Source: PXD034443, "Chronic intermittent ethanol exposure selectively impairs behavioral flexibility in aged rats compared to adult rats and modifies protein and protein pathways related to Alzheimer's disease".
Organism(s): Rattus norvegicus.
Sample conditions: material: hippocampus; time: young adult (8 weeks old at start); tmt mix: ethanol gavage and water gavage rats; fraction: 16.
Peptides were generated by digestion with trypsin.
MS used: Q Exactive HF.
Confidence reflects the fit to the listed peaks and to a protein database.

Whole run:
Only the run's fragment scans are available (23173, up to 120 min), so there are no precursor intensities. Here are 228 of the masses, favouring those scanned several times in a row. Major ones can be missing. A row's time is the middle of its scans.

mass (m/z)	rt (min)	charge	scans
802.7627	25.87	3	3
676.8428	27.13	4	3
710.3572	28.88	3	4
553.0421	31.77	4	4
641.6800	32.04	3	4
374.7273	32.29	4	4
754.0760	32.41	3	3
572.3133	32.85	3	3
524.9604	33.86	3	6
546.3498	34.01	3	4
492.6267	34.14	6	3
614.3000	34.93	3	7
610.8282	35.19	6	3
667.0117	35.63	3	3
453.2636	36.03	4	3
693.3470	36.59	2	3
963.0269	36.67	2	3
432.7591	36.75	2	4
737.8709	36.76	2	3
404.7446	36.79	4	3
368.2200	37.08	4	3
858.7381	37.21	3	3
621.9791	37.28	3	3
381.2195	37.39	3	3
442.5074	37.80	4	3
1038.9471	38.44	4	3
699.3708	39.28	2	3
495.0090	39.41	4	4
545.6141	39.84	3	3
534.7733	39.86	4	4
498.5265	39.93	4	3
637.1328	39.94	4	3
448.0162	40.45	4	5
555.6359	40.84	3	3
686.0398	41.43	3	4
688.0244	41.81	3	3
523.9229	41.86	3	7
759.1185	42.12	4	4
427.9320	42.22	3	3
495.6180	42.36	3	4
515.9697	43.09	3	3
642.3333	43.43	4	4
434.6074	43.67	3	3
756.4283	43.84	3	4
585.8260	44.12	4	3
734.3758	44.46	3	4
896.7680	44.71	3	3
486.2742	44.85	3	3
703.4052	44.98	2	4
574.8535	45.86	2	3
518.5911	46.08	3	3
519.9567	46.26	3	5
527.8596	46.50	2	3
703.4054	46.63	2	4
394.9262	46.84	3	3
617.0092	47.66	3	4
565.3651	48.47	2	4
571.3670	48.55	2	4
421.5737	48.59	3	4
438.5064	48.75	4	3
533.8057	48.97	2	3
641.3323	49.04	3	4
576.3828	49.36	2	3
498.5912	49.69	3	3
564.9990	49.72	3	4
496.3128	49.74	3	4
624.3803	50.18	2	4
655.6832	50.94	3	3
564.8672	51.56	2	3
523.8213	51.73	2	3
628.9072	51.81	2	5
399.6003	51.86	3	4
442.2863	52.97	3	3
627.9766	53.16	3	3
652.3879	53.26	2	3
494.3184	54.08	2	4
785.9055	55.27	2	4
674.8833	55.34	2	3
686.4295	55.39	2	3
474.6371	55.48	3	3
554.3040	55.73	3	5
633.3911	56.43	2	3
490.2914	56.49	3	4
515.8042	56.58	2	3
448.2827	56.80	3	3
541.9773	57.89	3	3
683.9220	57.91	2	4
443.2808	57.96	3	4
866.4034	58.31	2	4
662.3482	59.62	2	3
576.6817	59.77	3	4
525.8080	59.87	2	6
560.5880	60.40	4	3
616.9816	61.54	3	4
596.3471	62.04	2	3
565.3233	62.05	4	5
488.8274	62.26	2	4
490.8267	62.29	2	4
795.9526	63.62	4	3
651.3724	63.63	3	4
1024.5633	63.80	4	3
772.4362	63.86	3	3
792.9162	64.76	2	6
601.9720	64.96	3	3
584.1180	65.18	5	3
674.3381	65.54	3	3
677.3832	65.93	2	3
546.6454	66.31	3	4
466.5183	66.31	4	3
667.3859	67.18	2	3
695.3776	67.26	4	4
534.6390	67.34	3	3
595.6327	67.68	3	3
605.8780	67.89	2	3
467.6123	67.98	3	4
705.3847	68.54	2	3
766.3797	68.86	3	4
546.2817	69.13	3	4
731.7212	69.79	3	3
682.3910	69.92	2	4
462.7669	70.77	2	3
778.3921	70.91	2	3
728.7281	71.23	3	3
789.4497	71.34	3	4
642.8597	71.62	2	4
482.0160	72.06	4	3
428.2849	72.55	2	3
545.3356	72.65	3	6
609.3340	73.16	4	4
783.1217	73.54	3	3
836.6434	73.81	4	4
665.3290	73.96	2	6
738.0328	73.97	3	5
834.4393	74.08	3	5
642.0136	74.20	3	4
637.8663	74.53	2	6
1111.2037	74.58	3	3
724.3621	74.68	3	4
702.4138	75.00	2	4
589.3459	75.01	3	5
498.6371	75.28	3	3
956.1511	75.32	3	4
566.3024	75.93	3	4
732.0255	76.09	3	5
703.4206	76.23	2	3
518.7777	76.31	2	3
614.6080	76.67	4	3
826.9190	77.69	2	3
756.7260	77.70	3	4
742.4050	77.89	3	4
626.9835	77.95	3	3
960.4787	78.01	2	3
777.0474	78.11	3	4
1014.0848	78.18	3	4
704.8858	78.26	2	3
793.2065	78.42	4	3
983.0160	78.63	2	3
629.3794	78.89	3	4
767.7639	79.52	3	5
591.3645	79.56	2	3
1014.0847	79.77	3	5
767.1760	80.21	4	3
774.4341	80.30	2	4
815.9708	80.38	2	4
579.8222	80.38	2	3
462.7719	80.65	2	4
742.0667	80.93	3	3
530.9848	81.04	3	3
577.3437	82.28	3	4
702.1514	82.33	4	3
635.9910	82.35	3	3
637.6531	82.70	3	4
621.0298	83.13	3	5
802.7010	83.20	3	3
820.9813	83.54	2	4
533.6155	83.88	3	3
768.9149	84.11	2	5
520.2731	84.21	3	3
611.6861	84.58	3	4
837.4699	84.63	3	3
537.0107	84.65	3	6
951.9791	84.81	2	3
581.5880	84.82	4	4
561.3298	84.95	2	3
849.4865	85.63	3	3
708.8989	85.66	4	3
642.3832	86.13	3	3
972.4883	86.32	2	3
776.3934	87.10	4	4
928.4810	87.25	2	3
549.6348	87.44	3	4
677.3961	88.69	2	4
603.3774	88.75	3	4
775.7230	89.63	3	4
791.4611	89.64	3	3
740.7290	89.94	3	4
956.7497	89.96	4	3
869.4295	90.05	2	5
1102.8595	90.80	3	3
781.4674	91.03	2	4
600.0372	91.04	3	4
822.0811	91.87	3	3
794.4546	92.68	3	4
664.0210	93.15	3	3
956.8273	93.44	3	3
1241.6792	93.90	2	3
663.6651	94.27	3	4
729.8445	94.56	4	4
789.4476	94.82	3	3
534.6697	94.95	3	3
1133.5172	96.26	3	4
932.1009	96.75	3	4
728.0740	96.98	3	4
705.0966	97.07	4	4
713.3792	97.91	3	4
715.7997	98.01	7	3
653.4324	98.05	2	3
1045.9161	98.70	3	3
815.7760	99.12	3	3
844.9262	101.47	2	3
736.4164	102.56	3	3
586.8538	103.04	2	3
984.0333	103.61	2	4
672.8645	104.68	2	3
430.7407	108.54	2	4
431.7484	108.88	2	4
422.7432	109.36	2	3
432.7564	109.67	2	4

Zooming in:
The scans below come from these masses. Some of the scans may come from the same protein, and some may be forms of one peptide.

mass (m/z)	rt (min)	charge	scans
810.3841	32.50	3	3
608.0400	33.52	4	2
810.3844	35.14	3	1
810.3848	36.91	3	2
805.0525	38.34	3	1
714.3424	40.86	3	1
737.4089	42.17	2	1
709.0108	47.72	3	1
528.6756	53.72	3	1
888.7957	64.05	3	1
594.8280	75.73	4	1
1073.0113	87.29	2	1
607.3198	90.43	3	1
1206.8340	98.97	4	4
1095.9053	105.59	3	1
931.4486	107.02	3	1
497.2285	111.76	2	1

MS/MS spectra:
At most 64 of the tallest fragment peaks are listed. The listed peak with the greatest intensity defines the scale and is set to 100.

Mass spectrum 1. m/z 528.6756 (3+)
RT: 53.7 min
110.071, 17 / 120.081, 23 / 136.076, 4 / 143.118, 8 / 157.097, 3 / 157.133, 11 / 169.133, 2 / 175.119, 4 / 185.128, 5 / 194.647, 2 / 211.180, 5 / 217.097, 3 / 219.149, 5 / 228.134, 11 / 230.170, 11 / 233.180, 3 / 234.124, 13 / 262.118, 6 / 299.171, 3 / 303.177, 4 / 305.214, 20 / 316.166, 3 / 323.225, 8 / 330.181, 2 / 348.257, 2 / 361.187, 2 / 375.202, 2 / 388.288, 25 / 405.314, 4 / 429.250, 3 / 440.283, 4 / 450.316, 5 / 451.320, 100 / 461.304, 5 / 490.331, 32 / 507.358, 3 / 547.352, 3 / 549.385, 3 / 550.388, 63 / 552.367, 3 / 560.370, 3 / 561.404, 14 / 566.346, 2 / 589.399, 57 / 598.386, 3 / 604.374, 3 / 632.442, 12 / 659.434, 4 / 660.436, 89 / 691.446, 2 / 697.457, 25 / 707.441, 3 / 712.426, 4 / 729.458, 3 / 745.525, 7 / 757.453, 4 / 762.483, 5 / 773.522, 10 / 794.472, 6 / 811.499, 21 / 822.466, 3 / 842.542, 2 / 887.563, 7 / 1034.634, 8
Best candidate: K(tmtpro)GVAINFVK(tmtpro) (probable, 95%)
Marked peaks:
* 120.081 = imm. F
* 157.097 = internal GV
* 157.133 = internal AI-CO
* 185.128 = internal AI
* 228.134 = internal IN
* 234.124 = internal NF-CO
* 262.118 = internal NF
* 299.171 = internal AIN
* 305.214 = whole tag
* 361.187 = internal NFV
* 375.202 = internal INF
* 405.314 = a1
* 451.320 = y1
* 490.331 = b2
* 550.388 = y2
* 561.404 = a3
* 589.399 = b3
* 632.442 = a4
* 660.436 = b4
* 697.457 = y3
* 745.525 = a5
* 773.522 = b5
* 794.472 = y4-NH3
* 811.499 = y4
* 887.563 = b6
* 1034.634 = b7

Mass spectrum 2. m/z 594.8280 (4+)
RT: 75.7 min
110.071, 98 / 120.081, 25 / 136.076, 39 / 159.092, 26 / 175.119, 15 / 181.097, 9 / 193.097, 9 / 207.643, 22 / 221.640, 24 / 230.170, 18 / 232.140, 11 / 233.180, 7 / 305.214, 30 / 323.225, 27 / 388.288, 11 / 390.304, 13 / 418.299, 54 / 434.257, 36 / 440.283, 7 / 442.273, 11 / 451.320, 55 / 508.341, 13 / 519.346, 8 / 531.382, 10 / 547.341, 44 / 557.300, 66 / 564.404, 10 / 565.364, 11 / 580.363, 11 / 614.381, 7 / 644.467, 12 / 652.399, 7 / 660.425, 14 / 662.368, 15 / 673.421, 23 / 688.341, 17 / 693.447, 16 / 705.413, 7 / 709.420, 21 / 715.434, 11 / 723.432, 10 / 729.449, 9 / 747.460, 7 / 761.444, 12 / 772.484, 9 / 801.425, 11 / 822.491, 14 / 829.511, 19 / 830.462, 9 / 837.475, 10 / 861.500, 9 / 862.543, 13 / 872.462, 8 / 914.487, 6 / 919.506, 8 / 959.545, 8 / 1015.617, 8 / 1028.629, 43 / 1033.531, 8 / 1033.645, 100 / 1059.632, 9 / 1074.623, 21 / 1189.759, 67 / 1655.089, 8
Best candidate: (tmtpro)-ELLSNVDQDVHELEK(tmtpro) (secure, 99%)
Marked peaks:
* 110.071 = imm. H
* 305.214 = whole tag
* 434.257 = b1
* 451.320 = y1
* 519.346 = a2
* 547.341 = b2
* 580.363 = y2
* 660.425 = b3
* 693.447 = y3
* 729.449 = b4-H2O
* 747.460 = b4
* 822.491 = y4
* 861.500 = b5
* 959.545 = y5

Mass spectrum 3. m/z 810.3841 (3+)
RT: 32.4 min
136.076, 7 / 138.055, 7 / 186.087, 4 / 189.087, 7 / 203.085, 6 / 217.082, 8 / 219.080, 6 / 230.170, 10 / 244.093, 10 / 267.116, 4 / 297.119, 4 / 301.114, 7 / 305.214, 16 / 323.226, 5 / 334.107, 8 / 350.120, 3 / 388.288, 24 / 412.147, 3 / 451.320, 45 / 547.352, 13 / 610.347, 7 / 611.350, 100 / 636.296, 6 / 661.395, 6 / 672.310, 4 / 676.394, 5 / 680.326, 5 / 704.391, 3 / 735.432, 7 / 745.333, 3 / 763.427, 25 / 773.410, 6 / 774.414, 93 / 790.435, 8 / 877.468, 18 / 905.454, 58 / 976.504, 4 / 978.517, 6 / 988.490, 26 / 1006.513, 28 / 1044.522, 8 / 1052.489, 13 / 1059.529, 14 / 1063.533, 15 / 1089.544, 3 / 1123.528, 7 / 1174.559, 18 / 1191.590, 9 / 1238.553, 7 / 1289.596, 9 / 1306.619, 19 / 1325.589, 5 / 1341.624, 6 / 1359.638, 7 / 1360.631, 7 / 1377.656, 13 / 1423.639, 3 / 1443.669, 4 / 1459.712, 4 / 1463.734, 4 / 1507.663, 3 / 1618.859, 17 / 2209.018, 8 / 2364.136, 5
Best candidate: SENK(tmtpro)NEGQDAM(ox)MYC(cam)K(tmtpro) (probable, 95%)
Marked peaks:
* 136.076 = imm. Y
* 186.087 = internal GQ
* 189.087 = a2
* 217.082 = b2
* 219.080 = internal AM(ox)
* 244.093 = internal EN
* 301.114 = internal NEG
* 305.214 = whole tag
* 334.107 = internal DAM(ox)
* 350.120 = internal AM(ox)M
* 451.320 = y1
* 547.352 = internal NK(tmtpro)
* 611.350 = y2
* 661.395 = internal NK(tmtpro)N
* 676.394 = internal ENK(tmtpro)
* 680.326 = b10-H2O 2+
* 735.432 = a4
* 763.427 = b4
* 774.414 = y3
* 790.435 = internal ENK(tmtpro)N
* 877.468 = b5
* 905.454 = y4
* 978.517 = a6
* 988.490 = y5-CH4SO
* 1006.513 = b6
* 1052.489 = y5
* 1059.529 = y6-CH4SO
* 1063.533 = b7
* 1123.528 = y6
* 1174.559 = b8-NH3
* 1191.590 = b8
* 1238.553 = y7
* 1289.596 = b9-NH3
* 1306.619 = b9
* 1359.638 = b10-H2O
* 1360.631 = b10-NH3
* 1377.656 = b10
* 1423.639 = y9
* 1507.663 = b11-NH3

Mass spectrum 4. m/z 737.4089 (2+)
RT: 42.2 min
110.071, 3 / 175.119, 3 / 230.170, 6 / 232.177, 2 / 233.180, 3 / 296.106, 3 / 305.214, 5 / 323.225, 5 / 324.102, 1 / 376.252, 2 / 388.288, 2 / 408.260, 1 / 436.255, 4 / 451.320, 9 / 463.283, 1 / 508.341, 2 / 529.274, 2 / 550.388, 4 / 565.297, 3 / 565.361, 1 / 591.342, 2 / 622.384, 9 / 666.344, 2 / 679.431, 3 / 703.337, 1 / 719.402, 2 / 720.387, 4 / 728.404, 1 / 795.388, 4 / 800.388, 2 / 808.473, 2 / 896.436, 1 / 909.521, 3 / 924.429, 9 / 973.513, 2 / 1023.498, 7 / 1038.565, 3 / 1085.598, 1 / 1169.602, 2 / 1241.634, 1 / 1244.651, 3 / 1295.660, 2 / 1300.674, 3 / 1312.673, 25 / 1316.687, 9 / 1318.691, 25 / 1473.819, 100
Best candidate: (tmtpro)-METEEVK(tmtpro) (secure, 99%)
Marked peaks:
* 305.214 = whole tag
* 408.260 = a1
* 436.255 = b1
* 451.320 = y1
* 550.388 = y2
* 565.297 = b2
* 666.344 = b3
* 679.431 = y3
* 728.404 = precursor-H2O 2+
* 795.388 = b4
* 808.473 = y4
* 896.436 = a5
* 909.521 = y5
* 924.429 = b5
* 1023.498 = b6
* 1038.565 = y6
* 1473.819 = precursor

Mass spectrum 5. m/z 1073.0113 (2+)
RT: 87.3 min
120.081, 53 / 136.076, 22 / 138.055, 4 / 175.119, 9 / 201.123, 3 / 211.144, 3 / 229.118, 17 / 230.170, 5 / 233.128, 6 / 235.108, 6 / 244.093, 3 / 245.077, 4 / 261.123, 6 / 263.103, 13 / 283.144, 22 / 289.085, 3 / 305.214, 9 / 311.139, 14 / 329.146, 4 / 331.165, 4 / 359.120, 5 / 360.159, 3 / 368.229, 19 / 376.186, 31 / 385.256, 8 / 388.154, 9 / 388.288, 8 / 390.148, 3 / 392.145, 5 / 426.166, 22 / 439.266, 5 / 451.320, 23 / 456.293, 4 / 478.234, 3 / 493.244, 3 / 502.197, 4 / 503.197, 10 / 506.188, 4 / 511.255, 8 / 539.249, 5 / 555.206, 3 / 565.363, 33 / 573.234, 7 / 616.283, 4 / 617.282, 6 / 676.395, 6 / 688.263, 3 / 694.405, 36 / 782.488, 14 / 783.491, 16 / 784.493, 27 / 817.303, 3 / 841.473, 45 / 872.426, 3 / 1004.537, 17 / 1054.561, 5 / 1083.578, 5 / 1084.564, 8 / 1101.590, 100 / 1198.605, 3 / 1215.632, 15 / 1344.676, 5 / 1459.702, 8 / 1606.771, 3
Best candidate: IDFYFDENPYFENK(tmtpro) (secure, 99%)
Marked peaks:
* 120.081 = imm. F
* 136.076 = imm. Y
* 201.123 = a2
* 229.118 = b2
* 233.128 = internal PY-CO
* 235.108 = internal DF-CO
* 244.093 = internal EN
* 245.077 = internal DE
* 261.123 = internal PY
* 263.103 = internal DF
* 283.144 = internal FY-CO
* 305.214 = whole tag
* 311.139 = internal FY
* 359.120 = internal DEN
* 376.186 = b3
* 392.145 = internal FDE
* 426.166 = internal DFY
* 451.320 = y1
* 506.188 = internal FDEN
* 511.255 = a4
* 539.249 = b4
* 555.206 = internal YFDE
* 565.363 = y2
* 573.234 = internal DFYF
* 676.395 = y3-H2O
* 694.405 = y3
* 841.473 = y4
* 1004.537 = y5
* 1083.578 = y6-H2O
* 1084.564 = y6-NH3
* 1101.590 = y6
* 1198.605 = y7-NH3
* 1215.632 = y7
* 1344.676 = y8
* 1459.702 = y9
* 1606.771 = y10

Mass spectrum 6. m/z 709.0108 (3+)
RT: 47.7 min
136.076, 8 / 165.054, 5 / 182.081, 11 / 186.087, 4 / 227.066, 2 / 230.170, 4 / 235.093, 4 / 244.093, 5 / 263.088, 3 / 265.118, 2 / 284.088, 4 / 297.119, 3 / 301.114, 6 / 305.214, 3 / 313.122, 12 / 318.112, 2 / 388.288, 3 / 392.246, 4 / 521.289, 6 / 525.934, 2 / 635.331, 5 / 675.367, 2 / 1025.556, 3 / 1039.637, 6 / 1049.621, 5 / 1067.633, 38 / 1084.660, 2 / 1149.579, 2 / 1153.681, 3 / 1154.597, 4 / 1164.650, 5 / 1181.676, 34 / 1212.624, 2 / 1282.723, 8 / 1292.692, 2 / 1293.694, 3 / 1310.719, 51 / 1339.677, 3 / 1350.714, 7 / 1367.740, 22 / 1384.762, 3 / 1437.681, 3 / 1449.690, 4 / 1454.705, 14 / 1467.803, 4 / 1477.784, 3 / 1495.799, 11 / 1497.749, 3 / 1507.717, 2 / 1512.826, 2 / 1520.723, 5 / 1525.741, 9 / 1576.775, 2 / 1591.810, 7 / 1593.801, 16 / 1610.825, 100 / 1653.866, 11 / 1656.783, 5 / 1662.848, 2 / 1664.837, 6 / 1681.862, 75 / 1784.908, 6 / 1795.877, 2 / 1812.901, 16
Best candidate: (tmtpro)-SENK(tmtpro)NEGQDAMMY (secure, 99%)
Marked peaks:
* 136.076 = imm. Y
* 182.081 = y1
* 186.087 = internal GQ
* 235.093 = internal MM-CO
* 244.093 = internal EN
* 263.088 = internal MM
* 301.114 = internal NEG
* 305.214 = whole tag
* 313.122 = y2
* 318.112 = internal DAM
* 392.246 = b1
* 521.289 = b2
* 635.331 = b3
* 675.367 = b7-H2O 2+
* 1039.637 = a4
* 1049.621 = b4-H2O
* 1067.633 = b4
* 1153.681 = a5
* 1164.650 = b5-NH3
* 1181.676 = b5
* 1282.723 = a6
* 1293.694 = b6-NH3
* 1310.719 = b6
* 1350.714 = b7-NH3
* 1367.740 = b7
* 1467.803 = a8
* 1477.784 = b8-H2O
* 1495.799 = b8
* 1593.801 = b9-NH3
* 1610.825 = b9
* 1653.866 = a10
* 1664.837 = b10-NH3
* 1681.862 = b10
* 1784.908 = a11
* 1795.877 = b11-NH3
* 1812.901 = b11

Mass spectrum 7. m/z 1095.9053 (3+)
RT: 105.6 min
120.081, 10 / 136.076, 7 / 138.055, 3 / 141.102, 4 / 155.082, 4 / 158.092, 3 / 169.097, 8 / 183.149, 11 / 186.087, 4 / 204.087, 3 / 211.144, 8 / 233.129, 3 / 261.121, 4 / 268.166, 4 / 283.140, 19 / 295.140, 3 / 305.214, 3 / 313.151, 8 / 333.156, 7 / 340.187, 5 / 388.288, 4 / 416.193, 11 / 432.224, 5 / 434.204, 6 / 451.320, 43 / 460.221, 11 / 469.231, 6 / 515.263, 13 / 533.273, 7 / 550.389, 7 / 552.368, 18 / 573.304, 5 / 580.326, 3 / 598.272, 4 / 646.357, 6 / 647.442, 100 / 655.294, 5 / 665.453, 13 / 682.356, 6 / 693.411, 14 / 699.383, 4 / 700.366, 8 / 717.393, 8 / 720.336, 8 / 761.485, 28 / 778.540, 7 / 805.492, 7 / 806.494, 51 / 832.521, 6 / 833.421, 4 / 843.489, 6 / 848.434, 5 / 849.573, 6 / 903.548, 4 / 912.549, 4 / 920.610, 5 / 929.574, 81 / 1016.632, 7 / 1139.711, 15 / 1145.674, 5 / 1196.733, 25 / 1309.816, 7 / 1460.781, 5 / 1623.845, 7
Best candidate: NAFTVLAMMDYPYPTNFLGPLPANPVK(tmtpro) (secure, 99%)
Marked peaks:
* 120.081 = imm. F
* 136.076 = imm. Y
* 141.102 = internal PA-CO
* 155.082 = internal GP
* 158.092 = a2
* 169.097 = internal PA
* 183.149 = internal PL-CO
* 186.087 = b2
* 211.144 = internal PL
* 233.129 = internal YP-CO
* 261.121 = internal YP
* 268.166 = internal LGP
* 283.140 = internal PAN
* 295.140 = internal PTN-H2O
* 305.214 = whole tag
* 313.151 = internal PTN
* 333.156 = b3
* 416.193 = b4-H2O
* 432.224 = internal NFLG
* 434.204 = b4
* 451.320 = y1
* 460.221 = internal PTNF
* 515.263 = b5-H2O
* 533.273 = b5
* 550.389 = y2
* 573.304 = internal PTNFL
* 646.357 = b6
* 647.442 = y3
* 699.383 = b7-H2O
* 700.366 = b7-NH3
* 717.393 = b7
* 720.336 = internal PYPTNF
* 761.485 = y4
* 832.521 = y5
* 848.434 = b8
* 912.549 = y6-NH3
* 929.574 = y6
* 1139.711 = y8
* 1196.733 = y9
* 1309.816 = y10

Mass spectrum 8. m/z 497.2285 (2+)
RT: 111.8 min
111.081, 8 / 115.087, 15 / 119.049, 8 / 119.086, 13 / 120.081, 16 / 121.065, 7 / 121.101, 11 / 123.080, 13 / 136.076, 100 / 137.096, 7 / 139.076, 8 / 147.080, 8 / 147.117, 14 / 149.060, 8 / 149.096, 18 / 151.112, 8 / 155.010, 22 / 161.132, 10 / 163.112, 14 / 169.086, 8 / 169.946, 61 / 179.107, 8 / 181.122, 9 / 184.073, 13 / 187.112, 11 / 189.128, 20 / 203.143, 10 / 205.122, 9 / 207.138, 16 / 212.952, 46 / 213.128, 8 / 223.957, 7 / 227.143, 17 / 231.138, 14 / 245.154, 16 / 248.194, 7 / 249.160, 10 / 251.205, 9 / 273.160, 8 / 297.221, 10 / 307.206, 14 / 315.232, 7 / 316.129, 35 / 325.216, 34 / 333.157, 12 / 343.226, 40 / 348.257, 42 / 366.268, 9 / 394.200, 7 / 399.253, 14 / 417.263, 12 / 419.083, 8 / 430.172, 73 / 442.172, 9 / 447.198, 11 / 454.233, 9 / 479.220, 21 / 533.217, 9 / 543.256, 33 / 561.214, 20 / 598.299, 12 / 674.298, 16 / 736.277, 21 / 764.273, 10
Best candidate: not identified

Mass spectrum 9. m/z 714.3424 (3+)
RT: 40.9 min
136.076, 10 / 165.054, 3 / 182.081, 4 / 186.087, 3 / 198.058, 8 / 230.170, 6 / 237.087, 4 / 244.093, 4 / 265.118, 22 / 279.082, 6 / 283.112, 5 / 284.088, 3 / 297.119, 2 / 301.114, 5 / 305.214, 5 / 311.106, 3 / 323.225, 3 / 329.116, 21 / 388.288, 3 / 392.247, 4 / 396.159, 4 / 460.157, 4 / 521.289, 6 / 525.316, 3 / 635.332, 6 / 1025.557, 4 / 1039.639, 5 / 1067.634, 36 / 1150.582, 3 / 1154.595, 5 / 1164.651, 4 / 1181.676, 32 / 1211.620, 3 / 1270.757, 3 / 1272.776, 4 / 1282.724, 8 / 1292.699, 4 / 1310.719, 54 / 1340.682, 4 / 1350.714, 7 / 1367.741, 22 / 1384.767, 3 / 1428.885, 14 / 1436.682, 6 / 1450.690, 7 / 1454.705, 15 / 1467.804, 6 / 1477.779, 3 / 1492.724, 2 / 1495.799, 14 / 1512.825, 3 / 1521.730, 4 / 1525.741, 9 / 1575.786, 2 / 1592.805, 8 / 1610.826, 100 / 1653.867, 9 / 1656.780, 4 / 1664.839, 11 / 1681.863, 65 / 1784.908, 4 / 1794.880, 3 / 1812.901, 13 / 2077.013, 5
Against scan 6, this peptide measures about 15.99 Da heavier. Recurring here: that scan's b5, b6, b7, b8, b9, b10, b11 and y1. Moved by the same mass: scan 6's y2 to 329.116.
Best candidate: (tmtpro)-SENK(tmtpro)NEGQDAMM(ox)Y (secure, 99%)
Marked peaks:
* 136.076 = imm. Y
* 182.081 = y1
* 186.087 = internal GQ
* 244.093 = internal EN
* 265.118 = y2-CH4SO
* 279.082 = internal MM(ox)
* 301.114 = internal NEG
* 305.214 = whole tag
* 311.106 = y2-H2O
* 329.116 = y2
* 392.247 = b1
* 396.159 = y3-CH4SO
* 460.157 = y3
* 521.289 = b2
* 525.316 = b4-H2O 2+
* 635.332 = b3
* 1039.639 = a4
* 1067.634 = b4
* 1164.651 = b5-NH3
* 1181.676 = b5
* 1282.724 = a6
* 1292.699 = b6-H2O
* 1310.719 = b6
* 1350.714 = b7-NH3
* 1367.741 = b7
* 1467.804 = a8
* 1477.779 = b8-H2O
* 1495.799 = b8
* 1592.805 = b9-H2O
* 1610.826 = b9
* 1653.867 = a10
* 1664.839 = b10-NH3
* 1681.863 = b10
* 1784.908 = a11
* 1794.880 = b11-H2O
* 1812.901 = b11

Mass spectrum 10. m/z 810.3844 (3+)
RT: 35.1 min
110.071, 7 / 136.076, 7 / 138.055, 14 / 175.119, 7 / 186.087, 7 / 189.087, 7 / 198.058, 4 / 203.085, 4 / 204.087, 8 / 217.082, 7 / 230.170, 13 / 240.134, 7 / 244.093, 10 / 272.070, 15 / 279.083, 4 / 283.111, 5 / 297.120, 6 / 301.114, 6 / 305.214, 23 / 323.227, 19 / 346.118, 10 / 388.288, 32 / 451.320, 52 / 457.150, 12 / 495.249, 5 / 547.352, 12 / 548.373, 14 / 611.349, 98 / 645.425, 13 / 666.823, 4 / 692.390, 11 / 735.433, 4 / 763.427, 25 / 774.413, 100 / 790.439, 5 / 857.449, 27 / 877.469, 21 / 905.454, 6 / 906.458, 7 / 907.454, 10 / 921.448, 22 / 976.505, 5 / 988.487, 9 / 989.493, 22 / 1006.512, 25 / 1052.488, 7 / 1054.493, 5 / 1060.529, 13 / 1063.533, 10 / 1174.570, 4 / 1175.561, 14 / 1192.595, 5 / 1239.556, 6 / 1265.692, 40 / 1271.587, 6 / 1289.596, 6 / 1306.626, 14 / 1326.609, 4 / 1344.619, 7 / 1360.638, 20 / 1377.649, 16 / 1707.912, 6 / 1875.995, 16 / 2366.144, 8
The same precursor as scan 3, but 3 min later. A modification may sit on another residue here, which would move the fragments between the two sites. Shared peaks include scan 3's b6, b7, b9, b10, y1, y2, y3 and y5.
Best candidate: SENK(tmtpro)NEGQDAMM(ox)YC(cam)K(tmtpro) (favoured, 70%); SENK(tmtpro)NEGQDAM(ox)MYC(cam)K(tmtpro) (outside chance, 30%)
The doubt is over which residue is modified.
Marked peaks under the best match:
* 136.076 = imm. Y
* 186.087 = internal GQ
* 189.087 = a2
* 203.085 = internal AM
* 217.082 = b2
* 244.093 = internal EN
* 279.083 = internal MM(ox)
* 301.114 = internal NEG
* 305.214 = whole tag
* 451.320 = y1
* 495.249 = b6-NH3 2+
* 547.352 = internal NK(tmtpro)
* 611.349 = y2
* 735.433 = a4
* 763.427 = b4
* 774.413 = y3
* 790.439 = internal ENK(tmtpro)N
* 857.449 = y4-CH4SO
* 877.469 = b5
* 921.448 = y4
* 988.487 = y5-CH4SO
* 989.493 = b6-NH3
* 1006.512 = b6
* 1052.488 = y5
* 1063.533 = b7
* 1174.570 = b8-NH3
* 1289.596 = b9-NH3
* 1306.626 = b9
* 1360.638 = b10-NH3
* 1377.649 = b10

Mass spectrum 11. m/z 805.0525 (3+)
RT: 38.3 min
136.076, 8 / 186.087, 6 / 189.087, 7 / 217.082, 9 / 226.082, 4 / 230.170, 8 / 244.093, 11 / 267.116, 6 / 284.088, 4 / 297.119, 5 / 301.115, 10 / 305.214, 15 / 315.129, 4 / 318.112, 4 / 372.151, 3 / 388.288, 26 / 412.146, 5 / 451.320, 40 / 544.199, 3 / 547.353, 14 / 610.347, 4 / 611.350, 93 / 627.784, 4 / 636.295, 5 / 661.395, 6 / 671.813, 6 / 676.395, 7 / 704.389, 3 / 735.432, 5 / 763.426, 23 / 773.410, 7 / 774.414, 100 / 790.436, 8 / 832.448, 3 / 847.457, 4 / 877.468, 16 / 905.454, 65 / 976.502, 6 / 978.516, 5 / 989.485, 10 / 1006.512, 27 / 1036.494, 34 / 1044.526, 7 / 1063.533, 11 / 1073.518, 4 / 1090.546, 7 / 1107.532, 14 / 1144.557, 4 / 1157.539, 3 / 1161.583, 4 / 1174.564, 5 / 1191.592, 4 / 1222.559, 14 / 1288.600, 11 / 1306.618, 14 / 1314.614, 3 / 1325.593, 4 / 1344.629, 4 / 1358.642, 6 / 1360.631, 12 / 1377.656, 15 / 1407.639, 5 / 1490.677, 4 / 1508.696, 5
Compared with scan 3, the neutral mass is about 15.99 Da lighter. The peaks in common include scan 3's b7, b8, b9, b10, y1, y2, y3 and y4. Shifted by that mass: that scan's y5 to 1036.494, y6 to 1107.532, y7 to 1222.559, y9 to 1407.639.
Best candidate: SENK(tmtpro)NEGQDAMMYC(cam)K(tmtpro) (secure, 99%)
Marked peaks:
* 136.076 = imm. Y
* 186.087 = internal GQ
* 189.087 = a2
* 217.082 = b2
* 226.082 = internal EN-H2O
* 244.093 = internal EN
* 297.119 = internal EGQ-H2O
* 301.115 = internal NEG
* 305.214 = whole tag
* 315.129 = internal EGQ
* 318.112 = internal DAM
* 372.151 = internal GQDA
* 451.320 = y1
* 547.353 = internal NK(tmtpro)
* 611.350 = y2
* 661.395 = internal NK(tmtpro)N
* 676.395 = internal ENK(tmtpro)
* 735.432 = a4
* 763.426 = b4
* 774.414 = y3
* 790.436 = internal ENK(tmtpro)N
* 877.468 = b5
* 905.454 = y4
* 978.516 = a6
* 989.485 = b6-NH3
* 1006.512 = b6
* 1036.494 = y5
* 1063.533 = b7
* 1107.532 = y6
* 1174.564 = b8-NH3
* 1191.592 = b8
* 1222.559 = y7
* 1288.600 = b9-H2O
* 1306.618 = b9
* 1360.631 = b10-NH3
* 1377.656 = b10
* 1407.639 = y9
* 1490.677 = b11-H2O
* 1508.696 = b11

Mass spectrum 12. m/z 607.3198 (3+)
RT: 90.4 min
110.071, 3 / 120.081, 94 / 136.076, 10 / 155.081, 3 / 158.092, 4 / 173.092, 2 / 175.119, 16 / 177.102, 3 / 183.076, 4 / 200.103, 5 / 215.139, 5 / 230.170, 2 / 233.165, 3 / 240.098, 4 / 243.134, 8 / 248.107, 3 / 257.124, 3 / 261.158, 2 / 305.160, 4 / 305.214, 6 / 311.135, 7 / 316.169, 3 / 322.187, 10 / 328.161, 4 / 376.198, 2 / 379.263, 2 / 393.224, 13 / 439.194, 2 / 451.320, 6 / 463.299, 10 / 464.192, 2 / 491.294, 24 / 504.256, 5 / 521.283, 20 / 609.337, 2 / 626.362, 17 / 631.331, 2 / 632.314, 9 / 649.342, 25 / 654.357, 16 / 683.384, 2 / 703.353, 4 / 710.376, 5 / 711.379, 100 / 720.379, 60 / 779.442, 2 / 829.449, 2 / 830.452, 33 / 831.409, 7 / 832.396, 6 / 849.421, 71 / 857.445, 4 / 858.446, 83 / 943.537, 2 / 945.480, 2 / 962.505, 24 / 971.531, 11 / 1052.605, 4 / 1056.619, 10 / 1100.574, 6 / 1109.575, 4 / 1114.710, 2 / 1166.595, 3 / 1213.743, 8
Best candidate: (tmtpro)-WYGFLEAQQAFR (secure, 99%)
Marked peaks:
* 120.081 = imm. F
* 136.076 = imm. Y
* 158.092 = y1-NH3
* 175.119 = y1
* 200.103 = internal AQ
* 215.139 = internal LE-CO
* 233.165 = internal FL-CO
* 243.134 = internal LE
* 257.124 = internal QQ
* 261.158 = internal FL
* 305.160 = y2-NH3
* 305.214 = whole tag
* 322.187 = y2
* 328.161 = internal AQQ
* 376.198 = y3-NH3
* 393.224 = y3
* 463.299 = a1
* 491.294 = b1
* 504.256 = y4-NH3
* 521.283 = y4
* 626.362 = a2
* 632.314 = y5-NH3
* 649.342 = y5
* 654.357 = b2
* 683.384 = a3
* 703.353 = y6-NH3
* 711.379 = b3
* 720.379 = y6
* 830.452 = a4
* 831.409 = y7-H2O
* 832.396 = y7-NH3
* 849.421 = y7
* 858.446 = b4
* 943.537 = a5
* 945.480 = y8-NH3
* 962.505 = y8
* 971.531 = b5
* 1100.574 = b6
* 1109.575 = y9
* 1166.595 = y10

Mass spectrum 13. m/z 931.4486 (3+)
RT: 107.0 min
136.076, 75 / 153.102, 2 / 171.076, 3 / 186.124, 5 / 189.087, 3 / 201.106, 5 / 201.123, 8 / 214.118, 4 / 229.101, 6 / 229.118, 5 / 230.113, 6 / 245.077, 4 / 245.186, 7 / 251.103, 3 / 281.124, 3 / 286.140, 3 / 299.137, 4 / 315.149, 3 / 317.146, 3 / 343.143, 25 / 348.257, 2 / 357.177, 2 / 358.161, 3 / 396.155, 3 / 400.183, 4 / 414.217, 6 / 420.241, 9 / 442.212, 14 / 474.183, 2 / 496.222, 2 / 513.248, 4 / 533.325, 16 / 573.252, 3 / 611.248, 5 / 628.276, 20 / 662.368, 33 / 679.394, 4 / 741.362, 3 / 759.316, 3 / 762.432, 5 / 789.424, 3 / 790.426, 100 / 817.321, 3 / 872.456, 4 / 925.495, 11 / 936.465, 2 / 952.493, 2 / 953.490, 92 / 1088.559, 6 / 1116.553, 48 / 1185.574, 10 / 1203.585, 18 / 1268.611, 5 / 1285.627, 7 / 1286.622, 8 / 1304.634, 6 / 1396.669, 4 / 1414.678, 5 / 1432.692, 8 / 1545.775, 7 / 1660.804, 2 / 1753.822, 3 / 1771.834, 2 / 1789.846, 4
Best candidate: (tmtpro)-DIEQYYSTQIDEMPMNVADLI (secure, 99%)
Marked peaks:
* 136.076 = imm. Y
* 171.076 = internal ST-H2O
* 186.124 = internal NV-CO
* 189.087 = internal ST
* 201.106 = internal MP-CO
* 201.123 = internal ID-CO
* 214.118 = internal NV
* 229.101 = internal MP
* 229.118 = internal ID
* 230.113 = internal TQ
* 245.077 = internal DE
* 245.186 = y2
* 251.103 = internal YS
* 286.140 = internal VAD
* 299.137 = internal STQ-H2O
* 317.146 = internal STQ
* 343.143 = internal PMN
* 357.177 = internal QID
* 358.161 = internal IDE
* 400.183 = internal NVAD
* 420.241 = b1
* 442.212 = internal PMNV
* 474.183 = internal MPMN
* 513.248 = internal PMNVA
* 533.325 = b2
* 628.276 = internal PMNVAD
* 662.368 = b3
* 762.432 = a4
* 790.426 = b4
* 872.456 = y8
* 925.495 = a5
* 936.465 = b5-NH3
* 953.490 = b5
* 1088.559 = a6
* 1116.553 = b6
* 1185.574 = b7-H2O
* 1203.585 = b7
* 1286.622 = b8-H2O
* 1304.634 = b8
* 1396.669 = precursor 2+
* 1414.678 = b9-H2O
* 1432.692 = b9
* 1545.775 = b10
* 1660.804 = b11
* 1771.834 = b12-H2O
* 1789.846 = b12

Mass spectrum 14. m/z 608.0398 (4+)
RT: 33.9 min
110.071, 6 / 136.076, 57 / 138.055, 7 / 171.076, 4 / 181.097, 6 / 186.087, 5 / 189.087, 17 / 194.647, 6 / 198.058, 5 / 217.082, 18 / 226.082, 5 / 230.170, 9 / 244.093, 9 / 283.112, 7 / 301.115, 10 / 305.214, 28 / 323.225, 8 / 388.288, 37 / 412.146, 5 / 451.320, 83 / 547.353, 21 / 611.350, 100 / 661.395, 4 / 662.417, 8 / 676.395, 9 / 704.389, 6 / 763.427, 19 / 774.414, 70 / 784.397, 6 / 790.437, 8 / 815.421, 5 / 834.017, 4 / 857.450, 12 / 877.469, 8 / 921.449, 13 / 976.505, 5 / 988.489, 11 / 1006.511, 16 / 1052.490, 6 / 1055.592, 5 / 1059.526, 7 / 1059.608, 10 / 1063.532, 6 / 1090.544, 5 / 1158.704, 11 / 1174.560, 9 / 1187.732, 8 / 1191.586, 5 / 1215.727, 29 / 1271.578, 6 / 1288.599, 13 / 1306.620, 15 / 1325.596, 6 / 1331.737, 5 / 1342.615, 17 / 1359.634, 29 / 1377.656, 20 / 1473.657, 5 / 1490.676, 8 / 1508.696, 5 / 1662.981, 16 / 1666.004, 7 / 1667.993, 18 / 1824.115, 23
The same neutral mass as scan 3, in a different charge state, but 2 min later. A modification may sit on another residue here, which would move the fragments between the two sites. Recurring here: that scan's b7, b8, b9, b10, y1, y2, y3 and y5.
Best candidate: SENK(tmtpro)NEGQDAMM(ox)YC(cam)K(tmtpro) (probable, 95%)
Marked peaks:
* 136.076 = imm. Y
* 186.087 = internal GQ
* 189.087 = a2
* 217.082 = b2
* 226.082 = internal EN-H2O
* 244.093 = internal EN
* 301.115 = internal NEG
* 305.214 = whole tag
* 451.320 = y1
* 547.353 = internal NK(tmtpro)
* 611.350 = y2
* 661.395 = internal NK(tmtpro)N
* 676.395 = internal ENK(tmtpro)
* 763.427 = b4
* 774.414 = y3
* 790.437 = internal ENK(tmtpro)N
* 857.450 = y4-CH4SO
* 877.469 = b5
* 921.449 = y4
* 988.489 = y5-CH4SO
* 1006.511 = b6
* 1052.490 = y5
* 1059.526 = y6-CH4SO
* 1063.532 = b7
* 1174.560 = b8-NH3
* 1191.586 = b8
* 1288.599 = b9-H2O
* 1306.620 = b9
* 1359.634 = b10-H2O
* 1377.656 = b10
* 1490.676 = b11-H2O
* 1508.696 = b11

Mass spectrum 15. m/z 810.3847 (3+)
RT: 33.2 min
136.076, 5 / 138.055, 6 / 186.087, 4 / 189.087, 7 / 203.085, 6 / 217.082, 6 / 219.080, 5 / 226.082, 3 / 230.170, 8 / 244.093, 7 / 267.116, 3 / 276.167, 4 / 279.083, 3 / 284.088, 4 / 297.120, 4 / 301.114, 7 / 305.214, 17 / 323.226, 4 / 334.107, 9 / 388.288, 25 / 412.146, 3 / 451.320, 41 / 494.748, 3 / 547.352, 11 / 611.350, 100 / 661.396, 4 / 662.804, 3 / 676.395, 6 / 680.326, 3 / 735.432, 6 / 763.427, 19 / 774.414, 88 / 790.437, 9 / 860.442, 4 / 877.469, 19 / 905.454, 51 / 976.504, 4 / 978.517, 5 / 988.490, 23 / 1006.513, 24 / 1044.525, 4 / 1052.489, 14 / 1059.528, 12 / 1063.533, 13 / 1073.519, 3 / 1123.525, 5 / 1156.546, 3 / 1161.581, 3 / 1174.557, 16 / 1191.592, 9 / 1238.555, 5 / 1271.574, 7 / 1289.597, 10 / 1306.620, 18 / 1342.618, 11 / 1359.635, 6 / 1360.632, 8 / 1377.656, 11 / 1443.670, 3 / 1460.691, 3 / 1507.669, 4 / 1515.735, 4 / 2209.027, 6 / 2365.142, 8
The same precursor as scan 3. Shared peaks include that scan's b10, y1, y2, y3, y4, y5, y6 and y7.
Best candidate: SENK(tmtpro)NEGQDAM(ox)MYC(cam)K(tmtpro) (probable, 95%)
Marked peaks:
* 136.076 = imm. Y
* 186.087 = internal GQ
* 189.087 = a2
* 217.082 = b2
* 219.080 = internal AM(ox)
* 226.082 = internal EN-H2O
* 244.093 = internal EN
* 279.083 = internal M(ox)M
* 301.114 = internal NEG
* 305.214 = whole tag
* 334.107 = internal DAM(ox)
* 451.320 = y1
* 547.352 = internal NK(tmtpro)
* 611.350 = y2
* 661.396 = internal NK(tmtpro)N
* 676.395 = internal ENK(tmtpro)
* 680.326 = b10-H2O 2+
* 735.432 = a4
* 763.427 = b4
* 774.414 = y3
* 790.437 = internal ENK(tmtpro)N
* 860.442 = b5-NH3
* 877.469 = b5
* 905.454 = y4
* 978.517 = a6
* 988.490 = y5-CH4SO
* 1006.513 = b6
* 1052.489 = y5
* 1059.528 = y6-CH4SO
* 1063.533 = b7
* 1123.525 = y6
* 1174.557 = b8-NH3
* 1191.592 = b8
* 1238.555 = y7
* 1289.597 = b9-NH3
* 1306.620 = b9
* 1359.635 = b10-H2O
* 1360.632 = b10-NH3
* 1377.656 = b10
* 1460.691 = b11-CH4SO
* 1507.669 = b11-NH3

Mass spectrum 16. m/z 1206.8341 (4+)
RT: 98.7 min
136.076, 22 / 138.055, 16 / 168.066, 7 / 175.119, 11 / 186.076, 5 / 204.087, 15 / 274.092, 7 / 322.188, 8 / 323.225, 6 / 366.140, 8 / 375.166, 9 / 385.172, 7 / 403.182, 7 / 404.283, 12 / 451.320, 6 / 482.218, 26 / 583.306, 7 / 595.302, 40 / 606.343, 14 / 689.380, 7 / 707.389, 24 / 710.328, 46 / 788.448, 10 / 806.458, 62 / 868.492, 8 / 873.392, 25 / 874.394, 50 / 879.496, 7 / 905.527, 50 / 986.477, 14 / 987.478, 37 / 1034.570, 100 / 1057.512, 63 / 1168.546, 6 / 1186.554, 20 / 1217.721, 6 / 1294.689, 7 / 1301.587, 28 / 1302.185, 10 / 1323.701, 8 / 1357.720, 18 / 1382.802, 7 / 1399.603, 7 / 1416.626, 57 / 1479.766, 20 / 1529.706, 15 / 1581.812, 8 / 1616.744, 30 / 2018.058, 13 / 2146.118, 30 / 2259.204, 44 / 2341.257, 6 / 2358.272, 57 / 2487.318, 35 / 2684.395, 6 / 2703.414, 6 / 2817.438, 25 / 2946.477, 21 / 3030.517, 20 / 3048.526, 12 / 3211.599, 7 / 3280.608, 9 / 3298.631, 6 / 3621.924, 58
Best candidate: (tmtpro)-VSDTVVEPYNATLSVHQLVENTDETYSIDNEALYDIC(cam)FR (probable, 85%)
Marked peaks:
* 136.076 = imm. Y
* 175.119 = y1
* 322.188 = y2
* 375.166 = internal PYN
* 403.182 = internal SDTV
* 404.283 = b1
* 482.218 = y3
* 595.302 = y4
* 606.343 = b3
* 689.380 = b4-H2O
* 707.389 = b4
* 710.328 = y5
* 788.448 = b5-H2O
* 806.458 = b5
* 873.392 = y6
* 905.527 = b6
* 986.477 = y7
* 1034.570 = b7
* 1057.512 = y8
* 1168.546 = y9-H2O
* 1186.554 = y9
* 1294.689 = b9
* 1479.766 = b11
* 2684.395 = b22-NH3

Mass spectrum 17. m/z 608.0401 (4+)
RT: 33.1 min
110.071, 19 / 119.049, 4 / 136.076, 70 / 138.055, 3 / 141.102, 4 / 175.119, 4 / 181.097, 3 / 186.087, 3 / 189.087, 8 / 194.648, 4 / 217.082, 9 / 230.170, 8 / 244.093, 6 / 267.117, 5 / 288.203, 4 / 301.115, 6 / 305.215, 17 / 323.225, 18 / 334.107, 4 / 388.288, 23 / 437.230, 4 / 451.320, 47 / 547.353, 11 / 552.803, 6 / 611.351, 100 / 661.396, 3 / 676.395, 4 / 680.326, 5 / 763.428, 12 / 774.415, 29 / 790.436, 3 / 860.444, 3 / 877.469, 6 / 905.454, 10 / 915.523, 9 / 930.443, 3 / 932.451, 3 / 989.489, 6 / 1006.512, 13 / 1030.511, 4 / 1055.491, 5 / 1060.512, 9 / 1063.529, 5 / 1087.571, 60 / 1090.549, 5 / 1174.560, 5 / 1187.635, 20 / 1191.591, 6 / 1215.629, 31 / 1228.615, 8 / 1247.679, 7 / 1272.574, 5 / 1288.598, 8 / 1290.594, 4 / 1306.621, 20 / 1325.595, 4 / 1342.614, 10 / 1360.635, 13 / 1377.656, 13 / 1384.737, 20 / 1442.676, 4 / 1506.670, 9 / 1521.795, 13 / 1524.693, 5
The same neutral mass as scan 3, at another charge. Recurring here: that scan's b7, b8, b9, b10, y1, y2, y3 and y4.
Best candidate: SENK(tmtpro)NEGQDAM(ox)MYC(cam)K(tmtpro) (probable, 95%)
Marked peaks:
* 136.076 = imm. Y
* 186.087 = internal GQ
* 189.087 = a2
* 217.082 = b2
* 244.093 = internal EN
* 301.115 = internal NEG
* 305.215 = whole tag
* 334.107 = internal DAM(ox)
* 451.320 = y1
* 547.353 = internal NK(tmtpro)
* 611.351 = y2
* 661.396 = internal NK(tmtpro)N
* 676.395 = internal ENK(tmtpro)
* 680.326 = b10-H2O 2+
* 763.428 = b4
* 774.415 = y3
* 790.436 = internal ENK(tmtpro)N
* 860.444 = b5-NH3
* 877.469 = b5
* 905.454 = y4
* 989.489 = b6-NH3
* 1006.512 = b6
* 1063.529 = b7
* 1174.560 = b8-NH3
* 1191.591 = b8
* 1288.598 = b9-H2O
* 1306.621 = b9
* 1360.635 = b10-NH3
* 1377.656 = b10
* 1506.670 = b11-H2O
* 1524.693 = b11

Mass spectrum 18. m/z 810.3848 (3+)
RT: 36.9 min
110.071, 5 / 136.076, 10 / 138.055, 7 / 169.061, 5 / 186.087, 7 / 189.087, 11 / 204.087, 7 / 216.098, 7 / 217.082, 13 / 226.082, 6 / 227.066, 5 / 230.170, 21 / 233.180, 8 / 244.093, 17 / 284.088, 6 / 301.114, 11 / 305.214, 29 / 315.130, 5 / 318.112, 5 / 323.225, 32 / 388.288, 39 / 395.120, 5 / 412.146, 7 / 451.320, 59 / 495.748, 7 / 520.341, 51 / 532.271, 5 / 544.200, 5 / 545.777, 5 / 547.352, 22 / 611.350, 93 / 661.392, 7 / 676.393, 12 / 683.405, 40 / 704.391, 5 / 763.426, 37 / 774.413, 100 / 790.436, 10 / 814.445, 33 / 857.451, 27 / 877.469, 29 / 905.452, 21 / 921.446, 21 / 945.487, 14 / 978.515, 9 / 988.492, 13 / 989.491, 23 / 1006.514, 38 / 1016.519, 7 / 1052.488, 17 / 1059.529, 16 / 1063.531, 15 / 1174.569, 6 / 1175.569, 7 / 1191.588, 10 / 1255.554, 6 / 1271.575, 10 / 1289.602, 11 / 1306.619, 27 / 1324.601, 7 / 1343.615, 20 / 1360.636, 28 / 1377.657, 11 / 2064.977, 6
The same precursor as scan 15, but 4 min later. A modification may sit on another residue here, which would move the fragments between the two sites. Recurring here: that scan's b7, b8, b9, b10, y1, y2, y3 and y5.
Best candidate: SENK(tmtpro)NEGQDAMM(ox)YC(cam)K(tmtpro) (uncertain, 55%); SENK(tmtpro)NEGQDAM(ox)MYC(cam)K(tmtpro) (uncertain, 40%)
The doubt is over which residue is modified.
Marked peaks under the best match:
* 136.076 = imm. Y
* 186.087 = internal GQ
* 189.087 = a2
* 216.098 = internal EN-CO
* 217.082 = b2
* 226.082 = internal EN-H2O
* 244.093 = internal EN
* 301.114 = internal NEG
* 305.214 = whole tag
* 315.130 = internal EGQ
* 318.112 = internal DAM
* 451.320 = y1
* 532.271 = b7 2+
* 547.352 = internal NK(tmtpro)
* 611.350 = y2
* 661.392 = internal NK(tmtpro)N
* 676.393 = internal ENK(tmtpro)
* 763.426 = b4
* 774.413 = y3
* 790.436 = internal ENK(tmtpro)N
* 857.451 = y4-CH4SO
* 877.469 = b5
* 921.446 = y4
* 978.515 = a6
* 988.492 = b6-H2O
* 989.491 = b6-NH3
* 1006.514 = b6
* 1052.488 = y5
* 1059.529 = y6-CH4SO
* 1063.531 = b7
* 1174.569 = b8-NH3
* 1175.569 = b8-NH3 M+1
* 1191.588 = b8
* 1289.602 = b9-NH3
* 1306.619 = b9
* 1360.636 = b10-NH3
* 1377.657 = b10

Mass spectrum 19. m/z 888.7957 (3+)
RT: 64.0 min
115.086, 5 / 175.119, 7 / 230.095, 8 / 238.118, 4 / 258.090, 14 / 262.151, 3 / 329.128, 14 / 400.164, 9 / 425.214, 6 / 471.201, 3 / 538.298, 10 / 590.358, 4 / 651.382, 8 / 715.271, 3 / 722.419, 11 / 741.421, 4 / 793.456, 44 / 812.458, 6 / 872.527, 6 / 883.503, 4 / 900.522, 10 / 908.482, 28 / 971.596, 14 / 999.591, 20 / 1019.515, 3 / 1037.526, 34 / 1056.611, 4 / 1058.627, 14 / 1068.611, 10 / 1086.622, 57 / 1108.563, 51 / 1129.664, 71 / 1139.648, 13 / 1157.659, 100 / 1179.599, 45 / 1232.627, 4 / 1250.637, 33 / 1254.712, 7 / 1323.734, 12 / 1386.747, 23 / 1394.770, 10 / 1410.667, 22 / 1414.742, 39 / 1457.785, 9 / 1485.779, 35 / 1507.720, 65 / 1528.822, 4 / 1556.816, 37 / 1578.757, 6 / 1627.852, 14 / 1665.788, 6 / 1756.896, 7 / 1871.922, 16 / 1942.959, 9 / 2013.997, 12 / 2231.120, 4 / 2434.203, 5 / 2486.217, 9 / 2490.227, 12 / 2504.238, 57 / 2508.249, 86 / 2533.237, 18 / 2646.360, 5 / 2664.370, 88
Best candidate: (tmtpro)-ERPAAAVSAPC(cam)AAAEDAAILYSR (secure, 99%)
Marked peaks:
* 175.119 = y1
* 230.095 = internal PC(cam)-CO
* 258.090 = internal PC(cam)
* 262.151 = y2
* 329.128 = internal APC(cam)
* 400.164 = internal APC(cam)A
* 425.214 = y3
* 471.201 = internal PC(cam)AAA
* 538.298 = y4
* 590.358 = b2
* 651.382 = y5
* 722.419 = y6
* 741.421 = b4-NH3
* 793.456 = y7
* 812.458 = b5-NH3
* 872.527 = a6
* 883.503 = b6-NH3
* 900.522 = b6
* 908.482 = y8
* 971.596 = a7
* 999.591 = b7
* 1019.515 = y9-H2O
* 1037.526 = y9
* 1058.627 = a8
* 1068.611 = b8-H2O
* 1086.622 = b8
* 1108.563 = y10
* 1129.664 = a9
* 1139.648 = b9-H2O
* 1157.659 = b9
* 1179.599 = y11
* 1232.627 = y12-H2O
* 1250.637 = y12
* 1254.712 = b10
* 1386.747 = a11
* 1410.667 = y13
* 1414.742 = b11
* 1457.785 = a12
* 1485.779 = b12
* 1507.720 = y14
* 1528.822 = a13
* 1556.816 = b13
* 1578.757 = y15
* 1627.852 = b14
* 1665.788 = y16
* 1756.896 = b15
* 1871.922 = b16
* 1942.959 = b17
* 2013.997 = b18
* 2231.120 = y22
* 2664.370 = precursor

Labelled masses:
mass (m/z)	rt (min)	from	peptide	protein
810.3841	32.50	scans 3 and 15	SENK(tmtpro)NEGQDAM(ox)MYC(cam)K(tmtpro)	Nptn
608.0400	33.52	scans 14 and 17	SENK(tmtpro)NEGQDAMM(ox)YC(cam)K(tmtpro)	Nptn
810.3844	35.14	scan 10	SENK(tmtpro)NEGQDAMM(ox)YC(cam)K(tmtpro) (site uncertain)	Nptn
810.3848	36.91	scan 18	SENK(tmtpro)NEGQDAMM(ox)YC(cam)K(tmtpro) (site uncertain)	Nptn
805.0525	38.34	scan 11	SENK(tmtpro)NEGQDAMMYC(cam)K(tmtpro)	Nptn
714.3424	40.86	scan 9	(tmtpro)-SENK(tmtpro)NEGQDAMM(ox)Y	Nptn
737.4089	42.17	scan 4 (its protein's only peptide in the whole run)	(tmtpro)-METEEVK(tmtpro)	Hmgn5 (rests on one peptide)
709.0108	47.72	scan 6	(tmtpro)-SENK(tmtpro)NEGQDAMMY	Nptn
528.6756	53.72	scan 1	K(tmtpro)GVAINFVK(tmtpro)	Eif4a3
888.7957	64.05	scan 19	(tmtpro)-ERPAAAVSAPC(cam)AAAEDAAILYSR	Eprs1
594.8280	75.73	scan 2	(tmtpro)-ELLSNVDQDVHELEK(tmtpro)	Arhgef2
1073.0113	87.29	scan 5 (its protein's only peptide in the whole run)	IDFYFDENPYFENK(tmtpro)	Set (rests on one peptide)
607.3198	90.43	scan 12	(tmtpro)-WYGFLEAQQAFR	Eprs1
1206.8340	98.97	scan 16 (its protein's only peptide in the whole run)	(tmtpro)-VSDTVVEPYNATLSVHQLVENTDETYSIDNEALYDIC(cam)FR	Tubb2a (rests on one peptide)
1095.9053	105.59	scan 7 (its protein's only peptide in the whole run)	NAFTVLAMMDYPYPTNFLGPLPANPVK(tmtpro)	Dpp7 (rests on one peptide)
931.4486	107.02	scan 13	(tmtpro)-DIEQYYSTQIDEMPMNVADLI	Eif4a3
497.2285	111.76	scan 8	unassigned	-

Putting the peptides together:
- Scans 1 and 13: 2 peptides of Eukaryotic initiation factor 4A-III (Eif4a3, Q3B8Q2). These scans cover residues 374-382 and 391-411 of its 411 residues.
- Scans 3, 6, 9, 10, 11, 14, 15, 17 and 18: 2 peptides of Neuroplastin (Nptn, P97546). These scans cover residues 245-259 of its 393 residues.
- Scans 12 and 19: 2 peptides of Bifunctional glutamate/proline--tRNA ligase (Eprs1, A0A8I6GJ92). These scans cover residues 150-161 and 741-763 of its 1519 residues.